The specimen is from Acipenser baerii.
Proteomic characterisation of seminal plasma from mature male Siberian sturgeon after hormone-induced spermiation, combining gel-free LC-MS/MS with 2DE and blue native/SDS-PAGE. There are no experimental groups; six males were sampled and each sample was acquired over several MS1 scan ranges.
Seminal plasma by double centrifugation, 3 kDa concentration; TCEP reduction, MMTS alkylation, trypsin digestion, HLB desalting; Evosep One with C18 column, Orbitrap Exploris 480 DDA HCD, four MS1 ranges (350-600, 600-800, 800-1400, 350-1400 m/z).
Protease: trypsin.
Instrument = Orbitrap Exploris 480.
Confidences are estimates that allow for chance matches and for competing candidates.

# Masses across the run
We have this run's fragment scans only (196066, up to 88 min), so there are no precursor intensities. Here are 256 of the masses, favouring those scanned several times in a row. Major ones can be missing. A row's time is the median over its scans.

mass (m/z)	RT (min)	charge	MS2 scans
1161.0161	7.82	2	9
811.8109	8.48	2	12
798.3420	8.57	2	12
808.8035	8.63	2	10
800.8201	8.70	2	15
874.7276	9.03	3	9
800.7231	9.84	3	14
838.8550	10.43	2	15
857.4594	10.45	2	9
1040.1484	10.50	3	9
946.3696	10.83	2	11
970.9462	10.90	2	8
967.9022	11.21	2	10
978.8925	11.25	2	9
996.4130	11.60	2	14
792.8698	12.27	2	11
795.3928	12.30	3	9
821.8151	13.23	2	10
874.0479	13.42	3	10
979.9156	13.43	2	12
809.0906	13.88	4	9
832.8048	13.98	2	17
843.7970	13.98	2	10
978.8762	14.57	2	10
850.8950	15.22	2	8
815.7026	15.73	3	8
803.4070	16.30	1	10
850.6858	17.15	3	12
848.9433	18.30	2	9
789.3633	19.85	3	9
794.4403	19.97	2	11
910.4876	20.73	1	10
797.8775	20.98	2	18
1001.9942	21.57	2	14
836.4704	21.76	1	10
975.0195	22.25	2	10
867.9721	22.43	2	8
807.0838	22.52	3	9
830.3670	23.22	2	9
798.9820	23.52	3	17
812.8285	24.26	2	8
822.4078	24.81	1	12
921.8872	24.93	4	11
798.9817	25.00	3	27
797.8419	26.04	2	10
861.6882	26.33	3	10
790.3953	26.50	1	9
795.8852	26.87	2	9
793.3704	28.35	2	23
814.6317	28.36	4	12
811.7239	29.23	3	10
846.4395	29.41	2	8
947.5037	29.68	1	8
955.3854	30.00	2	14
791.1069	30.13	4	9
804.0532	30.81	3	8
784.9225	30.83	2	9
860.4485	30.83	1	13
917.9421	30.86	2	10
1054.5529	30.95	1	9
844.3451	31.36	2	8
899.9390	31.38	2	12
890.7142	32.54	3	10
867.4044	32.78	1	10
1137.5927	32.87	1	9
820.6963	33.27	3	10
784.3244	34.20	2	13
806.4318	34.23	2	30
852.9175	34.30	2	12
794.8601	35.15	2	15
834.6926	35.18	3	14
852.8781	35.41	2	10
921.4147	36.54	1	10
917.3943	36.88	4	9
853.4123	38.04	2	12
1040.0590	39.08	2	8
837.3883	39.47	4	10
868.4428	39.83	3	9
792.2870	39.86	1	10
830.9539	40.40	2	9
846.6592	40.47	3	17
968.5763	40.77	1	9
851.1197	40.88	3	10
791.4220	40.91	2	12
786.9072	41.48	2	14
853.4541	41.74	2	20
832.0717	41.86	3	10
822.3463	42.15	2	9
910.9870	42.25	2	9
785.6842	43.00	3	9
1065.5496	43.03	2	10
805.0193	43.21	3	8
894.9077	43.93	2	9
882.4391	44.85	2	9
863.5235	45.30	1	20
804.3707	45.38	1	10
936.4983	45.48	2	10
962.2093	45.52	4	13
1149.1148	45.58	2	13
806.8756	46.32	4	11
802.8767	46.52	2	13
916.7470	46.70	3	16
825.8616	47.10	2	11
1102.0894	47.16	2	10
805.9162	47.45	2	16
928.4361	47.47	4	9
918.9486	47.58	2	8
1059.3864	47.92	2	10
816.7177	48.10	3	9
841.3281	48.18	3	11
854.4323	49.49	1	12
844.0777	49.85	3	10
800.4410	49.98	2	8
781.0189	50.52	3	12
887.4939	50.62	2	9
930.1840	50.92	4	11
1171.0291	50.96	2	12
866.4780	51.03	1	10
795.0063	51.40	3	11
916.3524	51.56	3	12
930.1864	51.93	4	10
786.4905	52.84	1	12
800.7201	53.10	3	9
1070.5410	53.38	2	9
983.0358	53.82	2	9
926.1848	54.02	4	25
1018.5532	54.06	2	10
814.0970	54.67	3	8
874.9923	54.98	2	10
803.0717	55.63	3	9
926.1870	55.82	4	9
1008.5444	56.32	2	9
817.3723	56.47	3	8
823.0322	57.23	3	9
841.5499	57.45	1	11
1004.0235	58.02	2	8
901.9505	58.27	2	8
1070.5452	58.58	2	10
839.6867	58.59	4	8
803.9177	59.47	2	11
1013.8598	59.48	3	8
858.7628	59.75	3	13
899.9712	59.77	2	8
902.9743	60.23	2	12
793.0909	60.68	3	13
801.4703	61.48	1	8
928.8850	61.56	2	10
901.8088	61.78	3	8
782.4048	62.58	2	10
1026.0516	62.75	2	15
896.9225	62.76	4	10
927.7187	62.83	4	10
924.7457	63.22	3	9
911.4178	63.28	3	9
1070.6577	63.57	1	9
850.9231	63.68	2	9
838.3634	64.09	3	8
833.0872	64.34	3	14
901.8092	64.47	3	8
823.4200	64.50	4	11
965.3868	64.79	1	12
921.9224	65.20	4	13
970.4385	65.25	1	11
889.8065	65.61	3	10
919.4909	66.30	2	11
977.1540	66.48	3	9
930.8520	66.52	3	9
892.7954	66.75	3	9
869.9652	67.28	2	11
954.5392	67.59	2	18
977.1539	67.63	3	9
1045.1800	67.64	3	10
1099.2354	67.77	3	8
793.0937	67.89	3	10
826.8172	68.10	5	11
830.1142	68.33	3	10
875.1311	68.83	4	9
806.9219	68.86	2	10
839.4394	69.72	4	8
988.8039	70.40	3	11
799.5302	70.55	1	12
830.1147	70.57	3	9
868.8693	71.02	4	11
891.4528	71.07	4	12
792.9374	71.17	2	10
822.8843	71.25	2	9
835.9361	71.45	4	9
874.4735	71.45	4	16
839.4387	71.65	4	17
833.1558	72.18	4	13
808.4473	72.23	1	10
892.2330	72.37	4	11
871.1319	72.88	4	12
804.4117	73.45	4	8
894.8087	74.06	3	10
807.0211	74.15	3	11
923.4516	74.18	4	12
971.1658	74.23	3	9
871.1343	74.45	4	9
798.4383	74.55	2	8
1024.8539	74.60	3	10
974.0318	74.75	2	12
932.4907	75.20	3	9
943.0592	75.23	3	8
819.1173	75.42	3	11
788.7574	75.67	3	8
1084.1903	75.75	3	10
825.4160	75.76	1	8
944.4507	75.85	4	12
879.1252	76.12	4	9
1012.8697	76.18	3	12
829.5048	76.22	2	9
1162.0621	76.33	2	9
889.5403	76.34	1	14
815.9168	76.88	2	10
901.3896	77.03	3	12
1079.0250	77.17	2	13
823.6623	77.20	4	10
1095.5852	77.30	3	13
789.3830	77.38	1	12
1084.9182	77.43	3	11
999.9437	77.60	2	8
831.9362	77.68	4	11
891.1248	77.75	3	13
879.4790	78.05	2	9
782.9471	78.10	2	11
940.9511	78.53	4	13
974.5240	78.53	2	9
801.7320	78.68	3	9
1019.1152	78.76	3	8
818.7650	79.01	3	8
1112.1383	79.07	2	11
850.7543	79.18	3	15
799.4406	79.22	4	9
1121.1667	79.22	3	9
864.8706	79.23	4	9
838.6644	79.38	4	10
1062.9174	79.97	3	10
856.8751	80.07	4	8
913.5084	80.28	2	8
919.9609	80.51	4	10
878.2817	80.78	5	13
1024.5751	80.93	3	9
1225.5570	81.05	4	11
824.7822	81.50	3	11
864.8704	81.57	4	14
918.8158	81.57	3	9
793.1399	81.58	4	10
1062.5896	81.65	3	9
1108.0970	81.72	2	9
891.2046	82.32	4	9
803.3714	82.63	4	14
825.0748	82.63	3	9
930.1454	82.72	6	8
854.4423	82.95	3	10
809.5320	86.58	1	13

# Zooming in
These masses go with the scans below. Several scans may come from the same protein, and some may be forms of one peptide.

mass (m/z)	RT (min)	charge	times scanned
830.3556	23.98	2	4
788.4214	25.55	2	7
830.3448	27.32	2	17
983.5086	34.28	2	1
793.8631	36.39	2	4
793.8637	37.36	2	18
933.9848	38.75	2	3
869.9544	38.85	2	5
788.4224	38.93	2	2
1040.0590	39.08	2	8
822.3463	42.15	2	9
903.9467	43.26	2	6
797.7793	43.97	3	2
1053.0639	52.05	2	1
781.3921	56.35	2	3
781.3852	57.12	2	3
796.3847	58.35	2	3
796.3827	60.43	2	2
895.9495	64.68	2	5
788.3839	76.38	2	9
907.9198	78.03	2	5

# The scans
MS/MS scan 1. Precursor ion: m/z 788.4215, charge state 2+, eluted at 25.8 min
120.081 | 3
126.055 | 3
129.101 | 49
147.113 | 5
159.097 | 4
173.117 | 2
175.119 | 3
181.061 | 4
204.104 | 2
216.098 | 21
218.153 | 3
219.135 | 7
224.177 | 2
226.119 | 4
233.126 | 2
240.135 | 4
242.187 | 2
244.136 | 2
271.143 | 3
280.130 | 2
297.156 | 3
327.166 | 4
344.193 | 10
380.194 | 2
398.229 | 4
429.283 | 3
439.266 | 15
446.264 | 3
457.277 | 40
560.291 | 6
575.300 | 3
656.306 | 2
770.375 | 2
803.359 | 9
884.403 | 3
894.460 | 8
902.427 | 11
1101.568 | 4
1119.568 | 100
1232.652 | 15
Peak labels: [(1119.568, "y10"), (129.101, "y1-H2O"), (457.277, "b4"), (216.098, "b2"), (439.266, "b4-H2O"), (1232.652, "y11"), (344.193, "b3"), (894.460, "y8"), (560.291, "y10(2+)"), (147.113, "y1"), (327.166, "b3-NH3"), (226.119, "int(PQ)"), (1101.568, "y10-H2O"), (297.156, "int(PQA)"), (218.153, "y2"), (446.264, "y4"), (575.300, "y5"), (120.081, "imm F"), (429.283, "a4"), (242.187, "int(KL)")]
Match: SQKLPQATFEEVAK
How sure: very high
Other contenders: -
From: Serum albumin 2 (EOD39_11471, A0A662YVA5, Acipenser ruthenus)

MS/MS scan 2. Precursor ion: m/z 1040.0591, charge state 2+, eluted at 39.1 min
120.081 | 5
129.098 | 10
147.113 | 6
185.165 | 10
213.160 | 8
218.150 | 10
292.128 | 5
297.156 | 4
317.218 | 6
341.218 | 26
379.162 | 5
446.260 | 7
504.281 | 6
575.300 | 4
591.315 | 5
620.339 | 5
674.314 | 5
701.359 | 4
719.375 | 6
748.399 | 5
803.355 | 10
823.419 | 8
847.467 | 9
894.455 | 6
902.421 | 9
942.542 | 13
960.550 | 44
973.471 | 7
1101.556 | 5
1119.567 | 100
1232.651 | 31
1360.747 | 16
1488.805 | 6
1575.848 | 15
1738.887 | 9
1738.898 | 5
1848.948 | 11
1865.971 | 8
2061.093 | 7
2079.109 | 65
Against scan 1, the neutral mass is about 503.28 Da heavier. The peaks in common include that scan's y1, y2, y4, y5, y8, y10 and y11. Shifted by that mass: scan 1's b2 to 719.375 (b6 here), b3 to 847.467 (b7 here), b4 to 960.550 (b8 here).
Peak labels: [(1119.567, "y10"), (2079.109, "precursor"), (960.550, "b8"), (1232.651, "y11"), (341.218, "b3"), (1360.747, "y12"), (1575.848, "y14"), (942.542, "b8-H2O"), (1848.948, "y16-H2O"), (218.150, "y2"), (185.165, "a2"), (847.467, "b7"), (823.419, "y7"), (213.160, "b2"), (446.260, "y4"), (894.455, "y8"), (147.113, "y1"), (719.375, "b6"), (504.281, "b4"), (317.218, "y3"), (1488.805, "y13"), (674.314, "int(PQATFE)"), (620.339, "b11-NH3(2+)"), (591.315, "b5"), (1101.556, "y10-H2O"), (292.128, "int(QY)"), (379.162, "int(QYS)"), (1738.898, "y15"), (120.081, "imm F"), (575.300, "y5"), (297.156, "int(PQA)"), (701.359, "b6-H2O")]
Match: LVQYSQKLPQATFEEVAK
How sure: very high
Other contenders: -
From: Serum albumin 2 (EOD39_11471, A0A662YVA5, Acipenser ruthenus)

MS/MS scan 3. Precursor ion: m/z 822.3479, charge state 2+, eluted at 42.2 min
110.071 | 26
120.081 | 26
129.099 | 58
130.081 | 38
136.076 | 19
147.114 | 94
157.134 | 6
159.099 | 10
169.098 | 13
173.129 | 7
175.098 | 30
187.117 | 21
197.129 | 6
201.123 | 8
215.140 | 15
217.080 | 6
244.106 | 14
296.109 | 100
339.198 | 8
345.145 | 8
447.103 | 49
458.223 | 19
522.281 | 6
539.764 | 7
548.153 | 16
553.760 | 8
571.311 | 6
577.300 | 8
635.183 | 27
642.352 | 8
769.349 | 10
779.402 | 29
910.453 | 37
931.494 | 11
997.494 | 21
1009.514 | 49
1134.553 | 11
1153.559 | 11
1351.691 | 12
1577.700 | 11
Peak labels: [(296.109, "y2"), (147.114, "y1"), (1009.514, "b9"), (447.103, "y3"), (910.453, "b8"), (779.402, "b7"), (635.183, "y5"), (110.071, "imm H"), (458.223, "b4"), (548.153, "y4"), (215.140, "b2"), (642.352, "b6"), (539.764, "b10-H2O(2+)"), (571.311, "b5"), (217.080, "int(TD)"), (197.129, "b2-H2O")]
Match: ITDQIAHMVSTC(triox)C(mmts)K
How sure: high
Other contenders: -
From: Serum albumin 2 (EOD39_11471, A0A662YVA5, Acipenser ruthenus)

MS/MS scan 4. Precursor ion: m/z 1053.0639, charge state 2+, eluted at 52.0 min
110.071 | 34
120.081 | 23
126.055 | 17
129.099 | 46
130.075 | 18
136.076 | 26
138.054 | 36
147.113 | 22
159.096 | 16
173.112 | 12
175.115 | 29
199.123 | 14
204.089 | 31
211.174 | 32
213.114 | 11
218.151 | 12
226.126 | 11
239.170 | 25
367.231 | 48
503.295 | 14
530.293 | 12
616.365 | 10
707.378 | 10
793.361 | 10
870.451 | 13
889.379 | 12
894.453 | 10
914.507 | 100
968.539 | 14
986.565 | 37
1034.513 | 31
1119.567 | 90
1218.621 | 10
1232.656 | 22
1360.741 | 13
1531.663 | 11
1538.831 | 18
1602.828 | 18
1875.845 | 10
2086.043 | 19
Peak labels: [(1119.567, "y10"), (367.231, "b3"), (986.565, "b8"), (136.076, "imm Y"), (120.081, "imm F"), (147.113, "y1"), (1232.656, "y11"), (1360.741, "y12"), (218.151, "y2"), (530.293, "b4"), (894.453, "y8")]
Match: (+26)-LVQYSQKLPQATFEEVAK
How sure: low
Other contenders: -
From: Serum albumin 2 (EOD39_11471, A0A662YVA5, Acipenser ruthenus), if the peptide is right

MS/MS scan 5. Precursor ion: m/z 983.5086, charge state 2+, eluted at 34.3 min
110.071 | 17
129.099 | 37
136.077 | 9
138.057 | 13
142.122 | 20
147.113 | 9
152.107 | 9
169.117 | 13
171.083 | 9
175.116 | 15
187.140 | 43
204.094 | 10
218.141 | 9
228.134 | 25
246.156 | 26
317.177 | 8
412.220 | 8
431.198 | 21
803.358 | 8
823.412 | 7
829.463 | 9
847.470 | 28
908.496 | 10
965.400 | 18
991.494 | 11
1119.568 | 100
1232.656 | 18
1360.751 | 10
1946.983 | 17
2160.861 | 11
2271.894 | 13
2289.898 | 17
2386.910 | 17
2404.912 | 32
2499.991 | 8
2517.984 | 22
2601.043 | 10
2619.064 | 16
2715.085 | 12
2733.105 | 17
Relative to scan 2, the neutral mass is about 113.10 Da lighter. The peaks in common include that scan's y1, y7, y10, y11 and y12.
Peak labels: [(1119.568, "y10"), (847.470, "b7"), (228.134, "b2"), (1232.656, "y11"), (1360.751, "y12"), (147.113, "y1"), (136.077, "imm Y"), (829.463, "b7-H2O"), (823.412, "y7")]
Match: VQYSQKLPQATFEEVAK
How sure: high
Other contenders: -
From: Serum albumin 2 (EOD39_11471, A0A662YVA5, Acipenser ruthenus)

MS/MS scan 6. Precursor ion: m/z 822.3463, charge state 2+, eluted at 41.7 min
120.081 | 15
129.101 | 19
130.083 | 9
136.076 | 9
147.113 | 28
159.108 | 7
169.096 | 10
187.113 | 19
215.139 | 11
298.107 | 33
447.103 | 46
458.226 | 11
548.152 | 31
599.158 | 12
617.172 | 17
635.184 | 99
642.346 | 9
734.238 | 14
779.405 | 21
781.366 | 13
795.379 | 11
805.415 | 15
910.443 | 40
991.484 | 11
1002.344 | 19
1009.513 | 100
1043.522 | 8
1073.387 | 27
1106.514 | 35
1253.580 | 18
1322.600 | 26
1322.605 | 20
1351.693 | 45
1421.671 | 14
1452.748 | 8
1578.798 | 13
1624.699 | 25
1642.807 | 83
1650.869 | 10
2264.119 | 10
Same precursor as scan 3. A modification may sit on another residue here, which would move the fragments between the two sites. Shared peaks include scan 3's b6, b7, b8, b9, y1, y3, y4 and y5.
Peak labels: [(1009.513, "b9"), (635.184, "y5"), (447.103, "y3"), (910.443, "b8"), (298.107, "y2"), (548.152, "y4"), (147.113, "y1"), (1073.387, "y9"), (779.405, "b7"), (1002.344, "y8"), (129.101, "y1-H2O"), (617.172, "y5-H2O"), (458.226, "b4"), (215.139, "b2"), (642.346, "b6")]
Match: ITDQIAHMVSTC(mmts)C(triox)K
How sure: high
Other contenders: -
From: Serum albumin 2 (EOD39_11471, A0A662YVA5, Acipenser ruthenus)

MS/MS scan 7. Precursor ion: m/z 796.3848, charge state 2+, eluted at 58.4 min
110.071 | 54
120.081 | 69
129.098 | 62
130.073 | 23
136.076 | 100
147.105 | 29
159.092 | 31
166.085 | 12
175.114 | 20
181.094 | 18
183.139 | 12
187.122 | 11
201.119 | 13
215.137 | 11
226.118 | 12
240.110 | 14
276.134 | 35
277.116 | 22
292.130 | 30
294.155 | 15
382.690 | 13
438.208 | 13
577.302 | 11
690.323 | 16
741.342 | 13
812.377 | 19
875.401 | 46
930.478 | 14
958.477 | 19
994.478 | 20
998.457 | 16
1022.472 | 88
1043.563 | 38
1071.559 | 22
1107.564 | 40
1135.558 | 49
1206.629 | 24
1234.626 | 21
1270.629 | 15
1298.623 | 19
Peak labels: [(136.076, "imm Y"), (1022.472, "b9"), (120.081, "imm F"), (1135.558, "b10"), (875.401, "b8"), (1107.564, "a10"), (276.134, "y2-H2O"), (1071.559, "b10-CH4SO"), (277.116, "y2-NH3"), (1234.626, "b11-CH4SO"), (994.478, "a9"), (1298.623, "b11"), (958.477, "b9-CH4SO"), (690.323, "b6"), (1270.629, "a11"), (438.208, "b8(2+)"), (166.085, "y1")]
Match: DRVTAM(ox)GQFIYQF
How sure: very high
Other contenders: -
From: Serum albumin 2 (EOD39_11471, A0A662YVA5, Acipenser ruthenus)

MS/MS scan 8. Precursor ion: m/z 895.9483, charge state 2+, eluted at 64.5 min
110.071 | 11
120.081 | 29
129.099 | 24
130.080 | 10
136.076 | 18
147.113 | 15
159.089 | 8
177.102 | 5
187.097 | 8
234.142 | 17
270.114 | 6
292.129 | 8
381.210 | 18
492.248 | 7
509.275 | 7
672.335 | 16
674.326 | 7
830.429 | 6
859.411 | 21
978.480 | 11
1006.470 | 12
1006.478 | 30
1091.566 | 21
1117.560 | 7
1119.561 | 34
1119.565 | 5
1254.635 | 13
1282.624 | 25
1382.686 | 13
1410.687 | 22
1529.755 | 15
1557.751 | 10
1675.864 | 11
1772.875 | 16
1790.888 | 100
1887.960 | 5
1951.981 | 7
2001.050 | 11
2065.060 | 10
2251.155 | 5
Peak labels: [(1790.888, "precursor"), (1119.561, "b10"), (1006.478, "b9"), (120.081, "imm F"), (1282.624, "b11"), (1410.687, "b12"), (859.411, "b8"), (1091.566, "a10"), (381.210, "y3"), (136.076, "imm Y"), (234.142, "y2"), (672.335, "y5"), (147.113, "y1"), (1529.755, "a13"), (1254.635, "a11"), (1382.686, "a12"), (978.480, "a9"), (1675.864, "y14"), (1557.751, "b13"), (292.129, "int(YQ)"), (492.248, "y4-NH3"), (509.275, "y4"), (1117.560, "y9"), (674.326, "b6")]
Match: DRVTAMGQFIYQFSK
How sure: very high
Other contenders: -
From: Serum albumin 2 (EOD39_11471, A0A662YVA5, Acipenser ruthenus)

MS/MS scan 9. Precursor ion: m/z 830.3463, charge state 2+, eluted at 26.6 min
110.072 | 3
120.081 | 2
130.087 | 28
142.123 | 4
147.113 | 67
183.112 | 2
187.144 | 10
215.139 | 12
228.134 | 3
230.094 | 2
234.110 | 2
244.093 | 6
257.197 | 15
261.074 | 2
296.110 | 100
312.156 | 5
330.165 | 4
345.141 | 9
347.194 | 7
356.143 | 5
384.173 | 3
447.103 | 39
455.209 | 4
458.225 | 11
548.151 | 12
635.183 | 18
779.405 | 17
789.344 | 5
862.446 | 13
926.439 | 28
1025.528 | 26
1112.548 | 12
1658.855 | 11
Against scan 3, the neutral mass is about 16.00 Da heavier. Shared peaks include that scan's b2, b4, b7, y1, y2, y3, y4 and y5. Shifted by that mass: scan 3's b8 to 926.439.
Peak labels: [(296.110, "y2"), (147.113, "y1"), (447.103, "y3"), (926.439, "b8"), (130.087, "y1-NH3"), (635.183, "y5"), (779.405, "b7"), (862.446, "b8-CH4SO"), (548.151, "y4"), (1112.548, "b10"), (215.139, "b2"), (458.225, "b4"), (187.144, "a2"), (345.141, "int(TDQ)"), (244.093, "int(DQ)"), (312.156, "b3-H2O"), (455.209, "b8-NH3(2+)"), (330.165, "b3"), (110.072, "imm H"), (384.173, "int(HM(ox)V)")]
Match: ITDQIAHM(ox)VSTC(triox)C(mmts)K
How sure: high
Other contenders: -
From: Serum albumin 2 (EOD39_11471, A0A662YVA5, Acipenser ruthenus)

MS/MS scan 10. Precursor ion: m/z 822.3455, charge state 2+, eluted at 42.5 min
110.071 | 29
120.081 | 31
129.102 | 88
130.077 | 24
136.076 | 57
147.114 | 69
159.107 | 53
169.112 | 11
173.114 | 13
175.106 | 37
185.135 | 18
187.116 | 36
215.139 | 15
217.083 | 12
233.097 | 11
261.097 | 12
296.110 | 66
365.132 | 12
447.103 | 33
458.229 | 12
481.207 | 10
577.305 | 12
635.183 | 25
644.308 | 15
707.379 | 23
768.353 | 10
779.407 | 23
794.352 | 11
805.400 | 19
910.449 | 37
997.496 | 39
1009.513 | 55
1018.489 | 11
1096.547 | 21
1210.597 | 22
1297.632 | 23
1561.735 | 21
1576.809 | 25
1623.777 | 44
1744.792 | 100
The same precursor as scan 6. A modification may sit on another residue here, which would move the fragments between the two sites. Shared peaks include that scan's b2, b4, b7, b8, b9, y1, y3 and y5.
Peak labels: [(129.102, "y1-H2O"), (147.114, "y1"), (296.110, "y2"), (1009.513, "b9"), (910.449, "b8"), (447.103, "y3"), (110.071, "imm H"), (635.183, "y5"), (779.407, "b7"), (1096.547, "b10"), (215.139, "b2"), (458.229, "b4")]
Match: ITDQIAHMVSTC(triox)C(mmts)K
How sure: high
Other contenders: -
From: Serum albumin 2 (EOD39_11471, A0A662YVA5, Acipenser ruthenus)

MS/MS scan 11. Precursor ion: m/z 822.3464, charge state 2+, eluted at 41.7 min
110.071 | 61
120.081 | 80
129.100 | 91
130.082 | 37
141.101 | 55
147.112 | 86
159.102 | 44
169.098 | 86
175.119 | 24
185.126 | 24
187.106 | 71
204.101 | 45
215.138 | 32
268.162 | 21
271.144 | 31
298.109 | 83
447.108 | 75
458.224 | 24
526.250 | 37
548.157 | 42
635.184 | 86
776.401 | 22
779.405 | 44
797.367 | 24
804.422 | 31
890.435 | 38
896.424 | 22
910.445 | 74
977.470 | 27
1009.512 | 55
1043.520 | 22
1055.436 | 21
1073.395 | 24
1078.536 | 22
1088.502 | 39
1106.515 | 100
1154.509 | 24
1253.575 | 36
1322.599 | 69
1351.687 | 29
Same precursor as scan 6 and at about the same time. The peaks in common include that scan's b8, b9, y1, y2, y3, y4, y5 and y9.
Peak labels: [(147.112, "y1"), (635.184, "y5"), (298.109, "y2"), (447.108, "y3"), (910.445, "b8"), (110.071, "imm H"), (1009.512, "b9"), (779.405, "b7"), (548.157, "y4"), (215.138, "b2"), (458.224, "b4"), (1073.395, "y9"), (1078.536, "b10-H2O")]
Match: ITDQIAHMVSTC(mmts)C(triox)K
How sure: high
Other contenders: -
From: Serum albumin 2 (EOD39_11471, A0A662YVA5, Acipenser ruthenus)

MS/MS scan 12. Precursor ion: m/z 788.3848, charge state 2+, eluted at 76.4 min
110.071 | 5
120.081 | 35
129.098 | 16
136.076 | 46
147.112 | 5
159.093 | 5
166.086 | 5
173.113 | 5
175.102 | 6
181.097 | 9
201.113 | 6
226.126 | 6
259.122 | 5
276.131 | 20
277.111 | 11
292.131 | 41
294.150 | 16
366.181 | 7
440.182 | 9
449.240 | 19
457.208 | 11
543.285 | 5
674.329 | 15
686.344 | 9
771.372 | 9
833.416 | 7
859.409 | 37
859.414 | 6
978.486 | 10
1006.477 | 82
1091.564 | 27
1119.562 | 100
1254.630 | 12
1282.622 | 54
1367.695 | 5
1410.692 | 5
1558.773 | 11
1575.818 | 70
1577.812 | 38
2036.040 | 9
Against scan 7, the neutral mass is about 16.00 Da lighter. Shared peaks include that scan's y1. Shifted by that mass: scan 7's b6 to 674.329, b8 to 859.409, b9 to 1006.477, b10 to 1119.562, b11 to 1282.622.
Peak labels: [(1119.562, "b10"), (1006.477, "b9"), (1282.622, "b11"), (136.076, "imm Y"), (292.131, "int(YQ)"), (859.409, "b8"), (120.081, "imm F"), (1091.564, "a10"), (674.329, "b6"), (1254.630, "a11"), (457.208, "y3"), (978.486, "a9"), (440.182, "y3-NH3"), (366.181, "b7(2+)"), (1410.692, "b12"), (543.285, "b5"), (166.086, "y1")]
Match: DRVTAMGQFIYQF
How sure: very high
Other contenders: -
From: Serum albumin 2 (EOD39_11471, A0A662YVA5, Acipenser ruthenus)

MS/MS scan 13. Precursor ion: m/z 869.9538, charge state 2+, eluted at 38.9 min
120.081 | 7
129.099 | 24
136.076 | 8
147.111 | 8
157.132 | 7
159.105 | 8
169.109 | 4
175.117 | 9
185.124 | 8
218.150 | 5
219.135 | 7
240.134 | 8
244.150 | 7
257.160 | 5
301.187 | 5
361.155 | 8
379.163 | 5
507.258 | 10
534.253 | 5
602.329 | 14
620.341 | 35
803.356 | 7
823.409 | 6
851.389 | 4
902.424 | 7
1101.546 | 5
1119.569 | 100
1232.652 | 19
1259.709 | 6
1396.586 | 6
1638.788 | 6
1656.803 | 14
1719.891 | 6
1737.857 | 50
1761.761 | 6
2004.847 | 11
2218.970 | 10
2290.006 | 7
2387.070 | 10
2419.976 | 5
Compared with scan 1, this peptide measures about 163.06 Da heavier. Recurring here: that scan's y1, y2, y10 and y11. Shifted by that mass: scan 1's b2 to 379.163 (b3 here), b3 to 507.258 (b4 here), b4 to 620.341 (b5 here).
Peak labels: [(1119.569, "y10"), (620.341, "b5"), (1232.652, "y11"), (602.329, "b5-H2O"), (507.258, "b4"), (136.076, "imm Y"), (361.155, "b3-H2O"), (147.111, "y1"), (120.081, "imm F"), (823.409, "y7"), (1101.546, "y10-H2O"), (257.160, "int(QK)"), (218.150, "y2"), (379.163, "b3")]
Match: YSQKLPQATFEEVAK
How sure: high
Other contenders: -
From: Serum albumin 2 (EOD39_11471, A0A662YVA5, Acipenser ruthenus)

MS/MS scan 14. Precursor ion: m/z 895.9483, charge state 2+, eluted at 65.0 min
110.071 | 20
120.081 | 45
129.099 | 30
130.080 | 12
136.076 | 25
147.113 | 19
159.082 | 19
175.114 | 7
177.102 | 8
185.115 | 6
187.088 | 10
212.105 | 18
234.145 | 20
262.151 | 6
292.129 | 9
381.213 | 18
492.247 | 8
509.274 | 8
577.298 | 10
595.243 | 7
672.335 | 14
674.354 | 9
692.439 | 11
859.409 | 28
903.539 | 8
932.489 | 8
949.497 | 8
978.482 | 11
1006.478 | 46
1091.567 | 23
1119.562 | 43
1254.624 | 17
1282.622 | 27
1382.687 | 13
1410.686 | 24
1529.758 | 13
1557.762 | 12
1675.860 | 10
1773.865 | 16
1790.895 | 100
The same precursor as scan 8. The peaks in common include scan 8's b12, b13, y1, y2, y3, y4, y5 and y14.
Peak labels: [(1790.895, "precursor"), (1006.478, "b9"), (120.081, "imm F"), (1119.562, "b10"), (859.409, "b8"), (1282.622, "b11"), (136.076, "imm Y"), (1410.686, "b12"), (1091.567, "a10"), (234.145, "y2"), (147.113, "y1"), (381.213, "y3"), (1254.624, "a11"), (672.335, "y5"), (1382.687, "a12"), (1529.758, "a13"), (1557.762, "b13"), (978.482, "a9"), (1675.860, "y14"), (292.129, "int(YQ)"), (509.274, "y4"), (492.247, "y4-NH3"), (932.489, "y7")]
Match: DRVTAMGQFIYQFSK
How sure: very high
Other contenders: -
From: Serum albumin 2 (EOD39_11471, A0A662YVA5, Acipenser ruthenus)

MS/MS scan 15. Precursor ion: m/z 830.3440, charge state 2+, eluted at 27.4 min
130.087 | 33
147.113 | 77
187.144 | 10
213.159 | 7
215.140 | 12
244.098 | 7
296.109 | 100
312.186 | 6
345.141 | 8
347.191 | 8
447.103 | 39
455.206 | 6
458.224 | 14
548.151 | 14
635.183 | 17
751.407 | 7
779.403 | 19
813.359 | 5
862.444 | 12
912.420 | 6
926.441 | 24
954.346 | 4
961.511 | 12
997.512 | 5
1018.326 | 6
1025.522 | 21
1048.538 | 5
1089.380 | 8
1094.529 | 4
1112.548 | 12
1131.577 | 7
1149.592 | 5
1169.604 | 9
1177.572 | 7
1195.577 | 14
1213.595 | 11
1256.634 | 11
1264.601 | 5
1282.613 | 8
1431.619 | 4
Same precursor as scan 9. Recurring here: scan 9's b7, b8, b10, y1, y2, y3, y4 and y5.
Peak labels: [(296.109, "y2"), (147.113, "y1"), (447.103, "y3"), (130.087, "y1-NH3"), (926.441, "b8"), (779.403, "b7"), (635.183, "y5"), (1195.577, "b11-H2O"), (548.151, "y4"), (458.224, "b4"), (215.140, "b2"), (862.444, "b8-CH4SO"), (961.511, "b9-CH4SO"), (1112.548, "b10"), (1213.595, "b11"), (187.144, "a2"), (1089.380, "y9"), (345.141, "int(TDQ)"), (751.407, "a7"), (455.206, "b8-NH3(2+)"), (1048.538, "b10-CH4SO"), (1149.592, "b11-CH4SO"), (1094.529, "b10-H2O"), (954.346, "y8-CH4SO")]
Match: ITDQIAHM(ox)VSTC(triox)C(mmts)K
How sure: high
Other contenders: -
From: Serum albumin 2 (EOD39_11471, A0A662YVA5, Acipenser ruthenus)

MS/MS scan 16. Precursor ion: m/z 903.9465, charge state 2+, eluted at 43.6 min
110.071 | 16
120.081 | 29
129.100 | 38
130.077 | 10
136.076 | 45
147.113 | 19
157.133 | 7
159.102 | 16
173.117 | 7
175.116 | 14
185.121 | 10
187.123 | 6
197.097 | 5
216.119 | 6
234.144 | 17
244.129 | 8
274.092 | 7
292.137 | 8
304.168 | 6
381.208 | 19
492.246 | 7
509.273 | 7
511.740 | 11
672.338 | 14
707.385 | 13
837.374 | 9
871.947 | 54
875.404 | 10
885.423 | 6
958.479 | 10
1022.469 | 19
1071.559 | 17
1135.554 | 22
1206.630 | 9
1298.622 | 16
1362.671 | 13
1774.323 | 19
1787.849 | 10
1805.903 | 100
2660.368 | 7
Relative to scan 8, this peptide measures about 16.00 Da heavier. The peaks in common include scan 8's y1, y2, y3, y4 and y5. Shifted by that mass: scan 8's b8 to 875.404, b9 to 1022.469, b10 to 1135.554, b11 to 1298.622.
Peak labels: [(871.947, "precursor-CH4SO(2+)"), (136.076, "imm Y"), (120.081, "imm F"), (1135.554, "b10"), (1022.469, "b9"), (381.208, "y3"), (147.113, "y1"), (1071.559, "b10-CH4SO"), (234.144, "y2"), (1298.622, "b11"), (672.338, "y5"), (1362.671, "b12-CH4SO"), (511.740, "b9(2+)"), (958.479, "b9-CH4SO"), (875.404, "b8"), (492.246, "y4-NH3"), (509.273, "y4")]
Match: DRVTAM(ox)GQFIYQFSK
How sure: very high
Other contenders: -
From: Serum albumin 2 (EOD39_11471, A0A662YVA5, Acipenser ruthenus)

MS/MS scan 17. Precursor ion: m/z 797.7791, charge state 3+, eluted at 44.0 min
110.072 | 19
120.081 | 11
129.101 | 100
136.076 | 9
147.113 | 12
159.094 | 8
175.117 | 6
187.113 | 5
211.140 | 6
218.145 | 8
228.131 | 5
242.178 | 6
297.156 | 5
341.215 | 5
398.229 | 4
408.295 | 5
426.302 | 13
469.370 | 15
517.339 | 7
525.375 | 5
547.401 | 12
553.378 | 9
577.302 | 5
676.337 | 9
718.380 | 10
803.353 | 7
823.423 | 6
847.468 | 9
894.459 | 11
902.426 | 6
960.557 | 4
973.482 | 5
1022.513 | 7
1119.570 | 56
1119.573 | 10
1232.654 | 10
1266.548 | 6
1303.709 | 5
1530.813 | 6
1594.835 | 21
Against scan 2, this peptide measures about 312.21 Da heavier. Recurring here: that scan's y1, y7, y8, y10 and y11. Shifted by that mass: scan 2's b2 to 525.375 (b5 here).
Peak labels: [(129.101, "y1-H2O"), (1119.570, "y10"), (426.302, "b4"), (147.113, "y1"), (894.459, "y8"), (120.081, "imm F"), (1232.654, "y11"), (136.076, "imm Y"), (1022.513, "y9"), (823.423, "y7"), (408.295, "b4-H2O"), (525.375, "b5"), (297.156, "int(PQA)")]
Match: AIKLVQYSQKLPQATFEEVAK
How sure: high
Other contenders: -
From: Serum albumin 2 (EOD39_11471, A0A662YVA5, Acipenser ruthenus)

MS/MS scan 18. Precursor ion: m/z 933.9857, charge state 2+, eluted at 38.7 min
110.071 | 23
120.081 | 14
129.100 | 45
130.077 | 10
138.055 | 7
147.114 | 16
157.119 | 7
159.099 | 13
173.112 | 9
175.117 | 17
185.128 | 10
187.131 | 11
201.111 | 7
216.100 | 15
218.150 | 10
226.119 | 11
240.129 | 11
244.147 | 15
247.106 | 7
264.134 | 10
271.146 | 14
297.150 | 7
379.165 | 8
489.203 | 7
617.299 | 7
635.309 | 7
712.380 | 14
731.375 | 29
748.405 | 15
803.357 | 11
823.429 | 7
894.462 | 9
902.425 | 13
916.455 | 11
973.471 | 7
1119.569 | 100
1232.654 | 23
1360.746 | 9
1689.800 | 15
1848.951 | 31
Compared with scan 5, this peptide measures about 99.05 Da lighter. Shared peaks include scan 5's y1, y7, y10, y11 and y12.
Peak labels: [(1119.569, "y10"), (731.375, "b6-NH3"), (1232.654, "y11"), (147.114, "y1"), (748.405, "b6"), (216.100, "int(SQ)"), (120.081, "imm F"), (226.119, "int(PQ)"), (264.134, "a2"), (218.150, "y2"), (894.462, "y8"), (1360.746, "y12"), (379.165, "b3"), (635.309, "b5"), (823.429, "y7"), (617.299, "b5-H2O"), (489.203, "b4-H2O")]
Match: QYSQKLPQATFEEVAK
How sure: very high
Other contenders: -
From: Serum albumin 2 (EOD39_11471, A0A662YVA5, Acipenser ruthenus)

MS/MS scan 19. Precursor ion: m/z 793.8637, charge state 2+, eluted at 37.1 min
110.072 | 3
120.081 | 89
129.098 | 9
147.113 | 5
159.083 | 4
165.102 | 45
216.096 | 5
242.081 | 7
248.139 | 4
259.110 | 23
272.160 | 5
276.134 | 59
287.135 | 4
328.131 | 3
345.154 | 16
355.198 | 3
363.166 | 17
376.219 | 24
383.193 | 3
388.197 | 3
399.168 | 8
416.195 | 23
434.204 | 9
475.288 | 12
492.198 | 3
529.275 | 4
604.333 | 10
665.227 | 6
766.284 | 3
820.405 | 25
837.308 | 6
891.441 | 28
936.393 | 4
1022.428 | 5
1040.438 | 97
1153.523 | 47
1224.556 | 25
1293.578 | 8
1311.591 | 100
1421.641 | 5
Peak labels: [(1311.591, "y12"), (1040.438, "y9"), (120.081, "imm F"), (276.134, "b2"), (1153.523, "y10"), (891.441, "y8"), (820.405, "y7"), (1224.556, "y11"), (376.219, "y3"), (259.110, "b2-NH3"), (416.195, "b4-H2O"), (363.166, "b3"), (345.154, "b3-H2O"), (475.288, "y4"), (604.333, "y5"), (434.204, "b4"), (1293.578, "y12-H2O"), (147.113, "y1"), (1421.641, "y13-H2O"), (272.160, "int(SAI)"), (1022.428, "y9-H2O"), (216.096, "int(QS)"), (248.139, "a2"), (529.275, "b5-H2O"), (287.135, "int(QSA)")]
Match: FQSAIC(mmts)ASEEVTQK
How sure: very high
Other contenders: -
From: Serum albumin 2 (EOD39_11471, A0A662YVA5, Acipenser ruthenus)

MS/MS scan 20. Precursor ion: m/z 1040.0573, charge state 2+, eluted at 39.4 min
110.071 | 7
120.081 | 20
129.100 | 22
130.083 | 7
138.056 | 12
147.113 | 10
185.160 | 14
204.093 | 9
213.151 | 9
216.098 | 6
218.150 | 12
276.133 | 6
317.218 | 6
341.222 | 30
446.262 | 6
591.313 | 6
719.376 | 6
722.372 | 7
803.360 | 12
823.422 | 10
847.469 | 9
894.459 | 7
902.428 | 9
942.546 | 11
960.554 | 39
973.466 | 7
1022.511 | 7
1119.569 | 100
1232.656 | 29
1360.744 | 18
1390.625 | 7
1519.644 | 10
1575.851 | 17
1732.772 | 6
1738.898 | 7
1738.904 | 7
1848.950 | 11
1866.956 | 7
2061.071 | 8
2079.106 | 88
Same precursor as scan 2 and at about the same time. The peaks in common include scan 2's y4, y7, y8, y10, y11, y12, y14 and y15.
Peak labels: [(1119.569, "y10"), (2079.106, "precursor"), (960.554, "b8"), (341.222, "b3"), (1232.656, "y11"), (120.081, "imm F"), (1360.744, "y12"), (1575.851, "y14"), (218.150, "y2"), (942.546, "b8-H2O"), (1848.950, "y16-H2O"), (147.113, "y1"), (823.422, "y7"), (847.469, "b7"), (1866.956, "y16"), (894.459, "y8"), (722.372, "y6"), (1738.898, "y15"), (1022.511, "y9"), (719.376, "b6"), (591.313, "b5"), (317.218, "y3"), (216.098, "int(SQ)"), (446.262, "y4")]
Match: LVQYSQKLPQATFEEVAK
How sure: very high
Other contenders: -
From: Serum albumin 2 (EOD39_11471, A0A662YVA5, Acipenser ruthenus)

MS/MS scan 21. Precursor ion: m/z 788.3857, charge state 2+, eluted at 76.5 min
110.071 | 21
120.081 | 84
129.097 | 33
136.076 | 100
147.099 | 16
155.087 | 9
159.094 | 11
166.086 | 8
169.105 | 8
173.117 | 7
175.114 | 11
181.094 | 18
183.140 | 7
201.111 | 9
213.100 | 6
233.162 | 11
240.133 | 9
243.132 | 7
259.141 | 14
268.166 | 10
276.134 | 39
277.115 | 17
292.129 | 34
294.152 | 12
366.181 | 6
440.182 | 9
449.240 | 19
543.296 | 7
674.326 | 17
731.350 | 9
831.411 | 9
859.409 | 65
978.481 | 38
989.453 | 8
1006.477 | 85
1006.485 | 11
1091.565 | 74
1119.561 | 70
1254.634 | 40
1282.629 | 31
Same precursor as scan 12 and at about the same time. Shared peaks include that scan's b6, b7(2+), b8, b9, b10, b11 and y1.
Peak labels: [(136.076, "imm Y"), (1006.477, "b9"), (120.081, "imm F"), (1091.565, "a10"), (1119.561, "b10"), (859.409, "b8"), (1254.634, "a11"), (276.134, "y2-H2O"), (978.481, "a9"), (292.129, "int(YQ)"), (1282.629, "b11"), (277.115, "y2-NH3"), (674.326, "b6"), (440.182, "y3-NH3"), (831.411, "a8"), (731.350, "b7"), (166.086, "y1"), (989.453, "b9-NH3"), (366.181, "b7(2+)")]
Match: DRVTAMGQFIYQF
How sure: very high
Other contenders: -
From: Serum albumin 2 (EOD39_11471, A0A662YVA5, Acipenser ruthenus)

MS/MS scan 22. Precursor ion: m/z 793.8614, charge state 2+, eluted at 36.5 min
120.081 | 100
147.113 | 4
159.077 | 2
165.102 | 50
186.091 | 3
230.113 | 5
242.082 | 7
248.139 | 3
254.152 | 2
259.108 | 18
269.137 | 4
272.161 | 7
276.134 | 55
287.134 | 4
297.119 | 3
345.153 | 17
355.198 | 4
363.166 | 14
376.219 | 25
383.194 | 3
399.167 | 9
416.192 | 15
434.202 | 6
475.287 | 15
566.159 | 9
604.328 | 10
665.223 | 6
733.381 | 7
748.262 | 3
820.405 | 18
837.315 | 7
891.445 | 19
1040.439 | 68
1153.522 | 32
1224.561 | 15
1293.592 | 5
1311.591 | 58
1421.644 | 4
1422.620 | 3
The same precursor as scan 19. Shared peaks include that scan's y4, y5, y7, y8, y9, y10, y11 and y12.
Peak labels: [(120.081, "imm F"), (1040.439, "y9"), (1311.591, "y12"), (276.134, "b2"), (1153.522, "y10"), (376.219, "y3"), (891.445, "y8"), (259.108, "b2-NH3"), (820.405, "y7"), (345.153, "b3-H2O"), (416.192, "b4-H2O"), (1224.561, "y11"), (475.287, "y4"), (363.166, "b3"), (604.328, "y5"), (272.161, "int(SAI)"), (434.202, "b4"), (1293.592, "y12-H2O"), (230.113, "int(TQ)"), (147.113, "y1"), (287.134, "int(QSA)"), (1421.644, "y13-H2O"), (248.139, "a2"), (254.152, "int(SAI-H2O)"), (159.077, "int(SA)")]
Match: FQSAIC(mmts)ASEEVTQK
How sure: very high
Other contenders: -
From: Serum albumin 2 (EOD39_11471, A0A662YVA5, Acipenser ruthenus)

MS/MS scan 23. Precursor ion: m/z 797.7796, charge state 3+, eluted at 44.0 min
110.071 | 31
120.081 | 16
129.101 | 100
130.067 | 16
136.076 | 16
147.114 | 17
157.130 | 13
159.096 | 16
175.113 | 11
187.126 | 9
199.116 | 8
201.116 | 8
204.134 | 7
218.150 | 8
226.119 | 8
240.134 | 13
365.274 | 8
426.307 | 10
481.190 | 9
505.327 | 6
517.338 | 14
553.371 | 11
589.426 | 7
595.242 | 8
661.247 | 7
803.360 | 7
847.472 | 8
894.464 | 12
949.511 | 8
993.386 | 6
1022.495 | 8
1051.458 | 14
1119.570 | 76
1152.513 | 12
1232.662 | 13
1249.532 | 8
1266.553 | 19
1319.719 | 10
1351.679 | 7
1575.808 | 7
The same precursor as scan 17 and at about the same time. Recurring here: scan 17's b4, y1, y8, y9, y10 and y11.
Peak labels: [(129.101, "y1-H2O"), (1119.570, "y10"), (147.114, "y1"), (120.081, "imm F"), (136.076, "imm Y"), (1232.662, "y11"), (894.464, "y8"), (426.307, "b4"), (1022.495, "y9"), (218.150, "y2"), (1575.808, "y14")]
Match: AIKLVQYSQKLPQATFEEVAK
How sure: high
Other contenders: -
From: Serum albumin 2 (EOD39_11471, A0A662YVA5, Acipenser ruthenus)

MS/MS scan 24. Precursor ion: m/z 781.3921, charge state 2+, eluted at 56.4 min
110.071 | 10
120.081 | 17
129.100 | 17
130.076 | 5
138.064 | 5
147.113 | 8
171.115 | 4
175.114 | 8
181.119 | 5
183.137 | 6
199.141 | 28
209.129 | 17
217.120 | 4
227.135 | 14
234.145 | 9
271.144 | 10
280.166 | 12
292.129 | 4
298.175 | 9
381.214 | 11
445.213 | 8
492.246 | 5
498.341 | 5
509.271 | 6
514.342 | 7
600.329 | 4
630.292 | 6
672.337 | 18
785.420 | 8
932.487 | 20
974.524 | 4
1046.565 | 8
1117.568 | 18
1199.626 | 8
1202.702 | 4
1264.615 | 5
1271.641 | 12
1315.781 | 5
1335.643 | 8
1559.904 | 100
Compared with scan 16, this peptide measures about 245.11 Da lighter. The peaks in common include scan 16's y1, y2, y3, y4 and y5. Moved by the same mass: scan 16's b8 to 630.292 (b6 here).
Peak labels: [(932.487, "y7"), (672.337, "y5"), (1117.568, "y9"), (120.081, "imm F"), (209.129, "b2-H2O"), (1271.641, "y11-CH4SO"), (280.166, "b3-H2O"), (381.214, "y3"), (298.175, "b3"), (234.145, "y2"), (785.420, "y6"), (445.213, "b4"), (1335.643, "y11"), (147.113, "y1"), (630.292, "b6"), (509.271, "y4"), (492.246, "y4-NH3"), (1264.615, "y10"), (292.129, "int(YQ)"), (217.120, "y2-NH3")]
Match: (+26)-VTAM(ox)GQFIYQFSK
How sure: high
Other contenders: -
From: Serum albumin 2 (EOD39_11471, A0A662YVA5, Acipenser ruthenus)

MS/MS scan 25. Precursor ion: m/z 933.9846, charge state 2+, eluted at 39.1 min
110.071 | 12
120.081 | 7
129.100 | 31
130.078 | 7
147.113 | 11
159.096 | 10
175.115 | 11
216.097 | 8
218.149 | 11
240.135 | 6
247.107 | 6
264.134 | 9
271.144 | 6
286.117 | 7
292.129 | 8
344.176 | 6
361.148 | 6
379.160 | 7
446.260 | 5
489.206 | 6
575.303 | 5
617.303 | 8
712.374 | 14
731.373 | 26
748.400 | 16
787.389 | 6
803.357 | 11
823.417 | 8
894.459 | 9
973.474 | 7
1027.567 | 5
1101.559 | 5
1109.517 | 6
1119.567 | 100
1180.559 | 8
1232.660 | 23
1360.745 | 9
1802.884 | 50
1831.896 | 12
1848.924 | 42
The same precursor as scan 18 and at about the same time. Recurring here: that scan's b6, y1, y2, y7, y8, y10, y11 and y12.
Peak labels: [(1119.567, "y10"), (731.373, "b6-NH3"), (1232.660, "y11"), (748.400, "b6"), (147.113, "y1"), (218.149, "y2"), (1360.745, "y12"), (894.459, "y8"), (264.134, "a2"), (823.417, "y7"), (216.097, "int(SQ)"), (292.129, "b2"), (617.303, "b5-H2O"), (120.081, "imm F"), (379.160, "b3"), (361.148, "b3-H2O"), (489.206, "b4-H2O"), (1101.559, "y10-H2O"), (446.260, "y4"), (575.303, "y5")]
Match: QYSQKLPQATFEEVAK
How sure: very high
Other contenders: -
From: Serum albumin 2 (EOD39_11471, A0A662YVA5, Acipenser ruthenus)

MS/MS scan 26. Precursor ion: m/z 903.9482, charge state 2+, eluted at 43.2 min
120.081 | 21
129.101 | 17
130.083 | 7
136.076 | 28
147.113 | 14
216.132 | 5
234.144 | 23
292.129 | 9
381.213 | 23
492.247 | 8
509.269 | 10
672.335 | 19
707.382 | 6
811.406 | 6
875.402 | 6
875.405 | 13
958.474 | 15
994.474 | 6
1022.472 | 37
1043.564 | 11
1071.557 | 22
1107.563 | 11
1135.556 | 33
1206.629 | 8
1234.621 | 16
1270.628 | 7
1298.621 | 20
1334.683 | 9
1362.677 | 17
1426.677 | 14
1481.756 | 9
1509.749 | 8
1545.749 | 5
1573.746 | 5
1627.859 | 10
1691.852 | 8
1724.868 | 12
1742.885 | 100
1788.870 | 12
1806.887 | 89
The same precursor as scan 16 and at about the same time. Recurring here: scan 16's b9, b10, b11, y1, y2, y3, y4 and y5.
Peak labels: [(1806.887, "precursor"), (1022.472, "b9"), (1135.556, "b10"), (136.076, "imm Y"), (381.213, "y3"), (234.144, "y2"), (1071.557, "b10-CH4SO"), (120.081, "imm F"), (1298.621, "b11"), (672.335, "y5"), (129.101, "y1-H2O"), (1362.677, "b12-CH4SO"), (1234.621, "b11-CH4SO"), (958.474, "b9-CH4SO"), (1426.677, "b12"), (147.113, "y1"), (875.405, "b8"), (1107.563, "a10"), (509.269, "y4"), (1627.859, "y14-CH4SO"), (292.129, "int(YQ)"), (492.247, "y4-NH3"), (1509.749, "b13-CH4SO"), (1691.852, "y14"), (1270.628, "a11"), (994.474, "a9"), (811.406, "b8-CH4SO"), (1573.746, "b13"), (1545.749, "a13"), (216.132, "y2-H2O")]
Match: DRVTAM(ox)GQFIYQFSK
How sure: very high
Other contenders: -
From: Serum albumin 2 (EOD39_11471, A0A662YVA5, Acipenser ruthenus)

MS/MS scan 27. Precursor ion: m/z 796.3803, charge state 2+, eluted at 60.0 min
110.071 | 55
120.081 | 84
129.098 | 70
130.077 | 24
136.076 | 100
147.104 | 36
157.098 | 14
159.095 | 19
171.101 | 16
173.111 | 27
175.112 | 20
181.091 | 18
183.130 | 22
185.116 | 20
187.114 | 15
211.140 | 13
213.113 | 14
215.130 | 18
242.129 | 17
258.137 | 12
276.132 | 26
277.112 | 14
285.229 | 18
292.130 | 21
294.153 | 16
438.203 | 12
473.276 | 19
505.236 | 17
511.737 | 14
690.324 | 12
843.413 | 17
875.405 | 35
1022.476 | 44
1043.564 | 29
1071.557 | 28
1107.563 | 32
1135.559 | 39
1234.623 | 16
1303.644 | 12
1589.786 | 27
Same precursor as scan 7, but 2 min later. Shared peaks include scan 7's b6, b8, b8(2+), b9 and b10.
Peak labels: [(136.076, "imm Y"), (120.081, "imm F"), (1022.476, "b9"), (1135.559, "b10"), (875.405, "b8"), (1107.563, "a10"), (1071.557, "b10-CH4SO"), (276.132, "y2-H2O"), (1234.623, "b11-CH4SO"), (511.737, "b9(2+)"), (438.203, "b8(2+)"), (690.324, "b6")]
Match: DRVTAM(ox)GQFIYQF
How sure: low
Other contenders: -
From: Serum albumin 2 (EOD39_11471, A0A662YVA5, Acipenser ruthenus), if the peptide is right

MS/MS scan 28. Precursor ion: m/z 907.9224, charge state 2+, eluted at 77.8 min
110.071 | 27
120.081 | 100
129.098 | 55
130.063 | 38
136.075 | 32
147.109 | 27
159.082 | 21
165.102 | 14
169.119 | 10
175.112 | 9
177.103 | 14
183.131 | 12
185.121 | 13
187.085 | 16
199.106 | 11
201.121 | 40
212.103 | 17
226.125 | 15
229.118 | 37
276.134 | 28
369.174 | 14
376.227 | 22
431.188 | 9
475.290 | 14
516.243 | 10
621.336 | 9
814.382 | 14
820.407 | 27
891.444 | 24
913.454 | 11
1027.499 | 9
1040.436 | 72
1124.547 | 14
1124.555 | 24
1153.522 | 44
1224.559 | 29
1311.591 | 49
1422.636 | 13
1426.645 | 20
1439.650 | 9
Compared with scan 19, this peptide measures about 228.12 Da heavier. The peaks in common include scan 19's y4, y7, y8, y9, y10, y11 and y12.
Peak labels: [(120.081, "imm F"), (1040.436, "y9"), (1311.591, "y12"), (1153.522, "y10"), (201.121, "a2"), (229.118, "b2"), (1224.559, "y11"), (276.134, "int(FQ)"), (820.407, "y7"), (891.444, "y8"), (475.290, "y4"), (1422.636, "y13-NH3"), (1439.650, "y13")]
Match: DLFQSAIC(mmts)ASEEVTQK
How sure: very high
Other contenders: -
From: Serum albumin 2 (EOD39_11471, A0A662YVA5, Acipenser ruthenus)

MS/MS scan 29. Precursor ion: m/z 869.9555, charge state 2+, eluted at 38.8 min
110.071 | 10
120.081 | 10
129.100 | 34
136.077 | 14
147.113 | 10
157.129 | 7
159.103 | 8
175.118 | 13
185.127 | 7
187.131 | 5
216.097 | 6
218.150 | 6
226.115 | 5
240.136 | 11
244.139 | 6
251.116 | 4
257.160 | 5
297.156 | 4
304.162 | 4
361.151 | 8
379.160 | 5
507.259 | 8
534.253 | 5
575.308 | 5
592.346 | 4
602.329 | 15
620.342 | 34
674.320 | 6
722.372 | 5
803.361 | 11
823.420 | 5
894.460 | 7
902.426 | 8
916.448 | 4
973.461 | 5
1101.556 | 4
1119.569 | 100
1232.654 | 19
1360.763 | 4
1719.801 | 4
The same precursor as scan 13 and at about the same time. Recurring here: that scan's b3, b4, b5, y1, y2, y7, y10 and y11.
Peak labels: [(1119.569, "y10"), (620.342, "b5"), (1232.654, "y11"), (602.329, "b5-H2O"), (136.077, "imm Y"), (120.081, "imm F"), (147.113, "y1"), (361.151, "b3-H2O"), (507.259, "b4"), (894.460, "y8"), (674.320, "int(PQATFE)"), (218.150, "y2"), (216.097, "int(SQ)"), (257.160, "int(QK)"), (575.308, "y5"), (379.160, "b3"), (823.420, "y7"), (722.372, "y6"), (592.346, "a5"), (1360.763, "y12"), (1101.556, "y10-H2O"), (297.156, "int(PQA)")]
Match: YSQKLPQATFEEVAK
How sure: very high
Other contenders: -
From: Serum albumin 2 (EOD39_11471, A0A662YVA5, Acipenser ruthenus)

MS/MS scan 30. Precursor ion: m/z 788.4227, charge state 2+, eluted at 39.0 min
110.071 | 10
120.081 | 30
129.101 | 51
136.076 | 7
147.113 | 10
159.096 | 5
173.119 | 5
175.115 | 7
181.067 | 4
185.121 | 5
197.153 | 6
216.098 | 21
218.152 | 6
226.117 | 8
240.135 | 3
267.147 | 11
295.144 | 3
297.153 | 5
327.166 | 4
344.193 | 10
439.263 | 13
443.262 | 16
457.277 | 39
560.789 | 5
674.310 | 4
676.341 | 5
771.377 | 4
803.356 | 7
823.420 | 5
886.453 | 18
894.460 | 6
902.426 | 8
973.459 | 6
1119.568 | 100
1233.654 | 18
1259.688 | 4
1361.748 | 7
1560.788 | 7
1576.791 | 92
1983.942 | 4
The same precursor as scan 1, but 13 min later. Shared peaks include scan 1's b2, b3, b4, y1, y2, y8 and y10.
Peak labels: [(1119.568, "y10"), (129.101, "y1-H2O"), (457.277, "b4"), (120.081, "imm F"), (216.098, "b2"), (439.263, "b4-H2O"), (344.193, "b3"), (147.113, "y1"), (226.117, "int(PQ)"), (894.460, "y8"), (218.152, "y2"), (823.420, "y7"), (297.153, "int(PQA)"), (327.166, "b3-NH3")]
Match: SQKLPQATFEEVAK
How sure: very high
Other contenders: -
From: Serum albumin 2 (EOD39_11471, A0A662YVA5, Acipenser ruthenus)

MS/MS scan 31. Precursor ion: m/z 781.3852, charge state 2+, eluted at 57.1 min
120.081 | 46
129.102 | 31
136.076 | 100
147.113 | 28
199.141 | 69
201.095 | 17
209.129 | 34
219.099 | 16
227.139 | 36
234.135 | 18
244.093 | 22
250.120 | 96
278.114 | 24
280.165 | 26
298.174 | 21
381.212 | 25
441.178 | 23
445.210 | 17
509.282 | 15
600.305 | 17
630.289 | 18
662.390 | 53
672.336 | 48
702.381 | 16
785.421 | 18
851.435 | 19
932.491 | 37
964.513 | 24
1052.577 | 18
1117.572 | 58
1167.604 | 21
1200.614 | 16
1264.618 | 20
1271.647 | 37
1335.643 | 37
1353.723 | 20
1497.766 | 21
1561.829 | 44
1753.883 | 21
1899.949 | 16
The same precursor as scan 24. Recurring here: that scan's y1, y3, y5, y6, y7, y9, y10 and y11.
Peak labels: [(136.076, "imm Y"), (199.141, "a2"), (1117.572, "y9"), (672.336, "y5"), (120.081, "imm F"), (1271.647, "y11-CH4SO"), (1335.643, "y11"), (932.491, "y7"), (227.139, "b2"), (209.129, "b2-H2O"), (129.102, "y1-H2O"), (147.113, "y1"), (280.165, "b3-H2O"), (381.212, "y3"), (298.174, "b3"), (1264.618, "y10"), (785.421, "y6"), (630.289, "b6"), (445.210, "b4"), (1200.614, "y10-CH4SO")]
Match: (+26)-VTAM(ox)GQFIYQFSK
How sure: moderate
Other contenders: -
From: Serum albumin 2 (EOD39_11471, A0A662YVA5, Acipenser ruthenus), if the peptide is right

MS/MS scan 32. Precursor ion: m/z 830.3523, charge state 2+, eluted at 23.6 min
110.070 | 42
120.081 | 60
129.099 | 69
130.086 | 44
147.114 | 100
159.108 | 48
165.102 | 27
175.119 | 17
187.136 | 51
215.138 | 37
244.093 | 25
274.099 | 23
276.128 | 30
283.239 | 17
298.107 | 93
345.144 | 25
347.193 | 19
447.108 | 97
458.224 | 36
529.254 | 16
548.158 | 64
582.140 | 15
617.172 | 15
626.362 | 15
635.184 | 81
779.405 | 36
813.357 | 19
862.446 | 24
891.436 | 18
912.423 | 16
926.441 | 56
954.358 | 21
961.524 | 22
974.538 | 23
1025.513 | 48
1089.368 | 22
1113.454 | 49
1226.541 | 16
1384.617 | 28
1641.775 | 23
The same precursor as scan 9, but 3 min earlier. A modification may sit on another residue here, which would move the fragments between the two sites. Recurring here: scan 9's b2, b4, b7, b8, y1, y3, y4 and y5.
Peak labels: [(147.114, "y1"), (447.108, "y3"), (298.107, "y2"), (635.184, "y5"), (548.158, "y4"), (926.441, "b8"), (1025.513, "b9"), (130.086, "y1-NH3"), (110.070, "imm H"), (215.138, "b2"), (779.405, "b7"), (458.224, "b4"), (244.093, "int(DQ)"), (862.446, "b8-CH4SO"), (1089.368, "y9"), (617.172, "y5-H2O")]
Match: ITDQIAHM(ox)VSTC(mmts)C(triox)K
How sure: high
Other contenders: -
From: Serum albumin 2 (EOD39_11471, A0A662YVA5, Acipenser ruthenus)

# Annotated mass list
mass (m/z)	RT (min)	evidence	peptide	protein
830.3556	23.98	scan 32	ITDQIAHM(ox)VSTC(mmts)C(triox)K	Serum albumin 2 (A0A662YVA5)
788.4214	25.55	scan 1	SQKLPQATFEEVAK	Serum albumin 2 (A0A662YVA5)
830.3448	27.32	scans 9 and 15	ITDQIAHM(ox)VSTC(triox)C(mmts)K	Serum albumin 2 (A0A662YVA5)
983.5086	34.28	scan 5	VQYSQKLPQATFEEVAK	Serum albumin 2 (A0A662YVA5)
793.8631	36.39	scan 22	FQSAIC(mmts)ASEEVTQK	Serum albumin 2 (A0A662YVA5)
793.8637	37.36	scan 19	FQSAIC(mmts)ASEEVTQK	Serum albumin 2 (A0A662YVA5)
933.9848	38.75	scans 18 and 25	QYSQKLPQATFEEVAK	Serum albumin 2 (A0A662YVA5)
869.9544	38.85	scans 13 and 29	YSQKLPQATFEEVAK	Serum albumin 2 (A0A662YVA5)
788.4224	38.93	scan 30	SQKLPQATFEEVAK	Serum albumin 2 (A0A662YVA5)
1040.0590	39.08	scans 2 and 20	LVQYSQKLPQATFEEVAK	Serum albumin 2 (A0A662YVA5)
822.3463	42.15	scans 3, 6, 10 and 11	ITDQIAHMVSTC(mmts)C(triox)K	Serum albumin 2 (A0A662YVA5)
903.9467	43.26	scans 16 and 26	DRVTAM(ox)GQFIYQFSK	Serum albumin 2 (A0A662YVA5)
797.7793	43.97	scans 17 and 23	AIKLVQYSQKLPQATFEEVAK	Serum albumin 2 (A0A662YVA5)
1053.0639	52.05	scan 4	(+26)-LVQYSQKLPQATFEEVAK (only a guess)	Serum albumin 2 (A0A662YVA5), if the peptide is right
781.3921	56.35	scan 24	(+26)-VTAM(ox)GQFIYQFSK	Serum albumin 2 (A0A662YVA5)
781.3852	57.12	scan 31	(+26)-VTAM(ox)GQFIYQFSK (uncertain)	Serum albumin 2 (A0A662YVA5), if the peptide is right
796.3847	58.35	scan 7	DRVTAM(ox)GQFIYQF	Serum albumin 2 (A0A662YVA5)
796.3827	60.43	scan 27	DRVTAM(ox)GQFIYQF (uncertain)	Serum albumin 2 (A0A662YVA5), if the peptide is right
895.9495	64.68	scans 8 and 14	DRVTAMGQFIYQFSK	Serum albumin 2 (A0A662YVA5)
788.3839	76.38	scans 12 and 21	DRVTAMGQFIYQF	Serum albumin 2 (A0A662YVA5)
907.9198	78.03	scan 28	DLFQSAIC(mmts)ASEEVTQK	Serum albumin 2 (A0A662YVA5)

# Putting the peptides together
- Scans 1, 2, 3, 5, 6, 7, 8, 9, 10, 11, 12, 13, 14, 15, 16, 17, 18, 19, 20, 21, 22, 23, 24, 25, 26, 28, 29, 30 and 32: 12 peptides of Serum albumin 2 (EOD39_11471, A0A662YVA5, Acipenser ruthenus). These scans cover residues 131-146, 192-206 and 275-309 of its 690 residues. Scans 4, 27 and 31 may belong here too.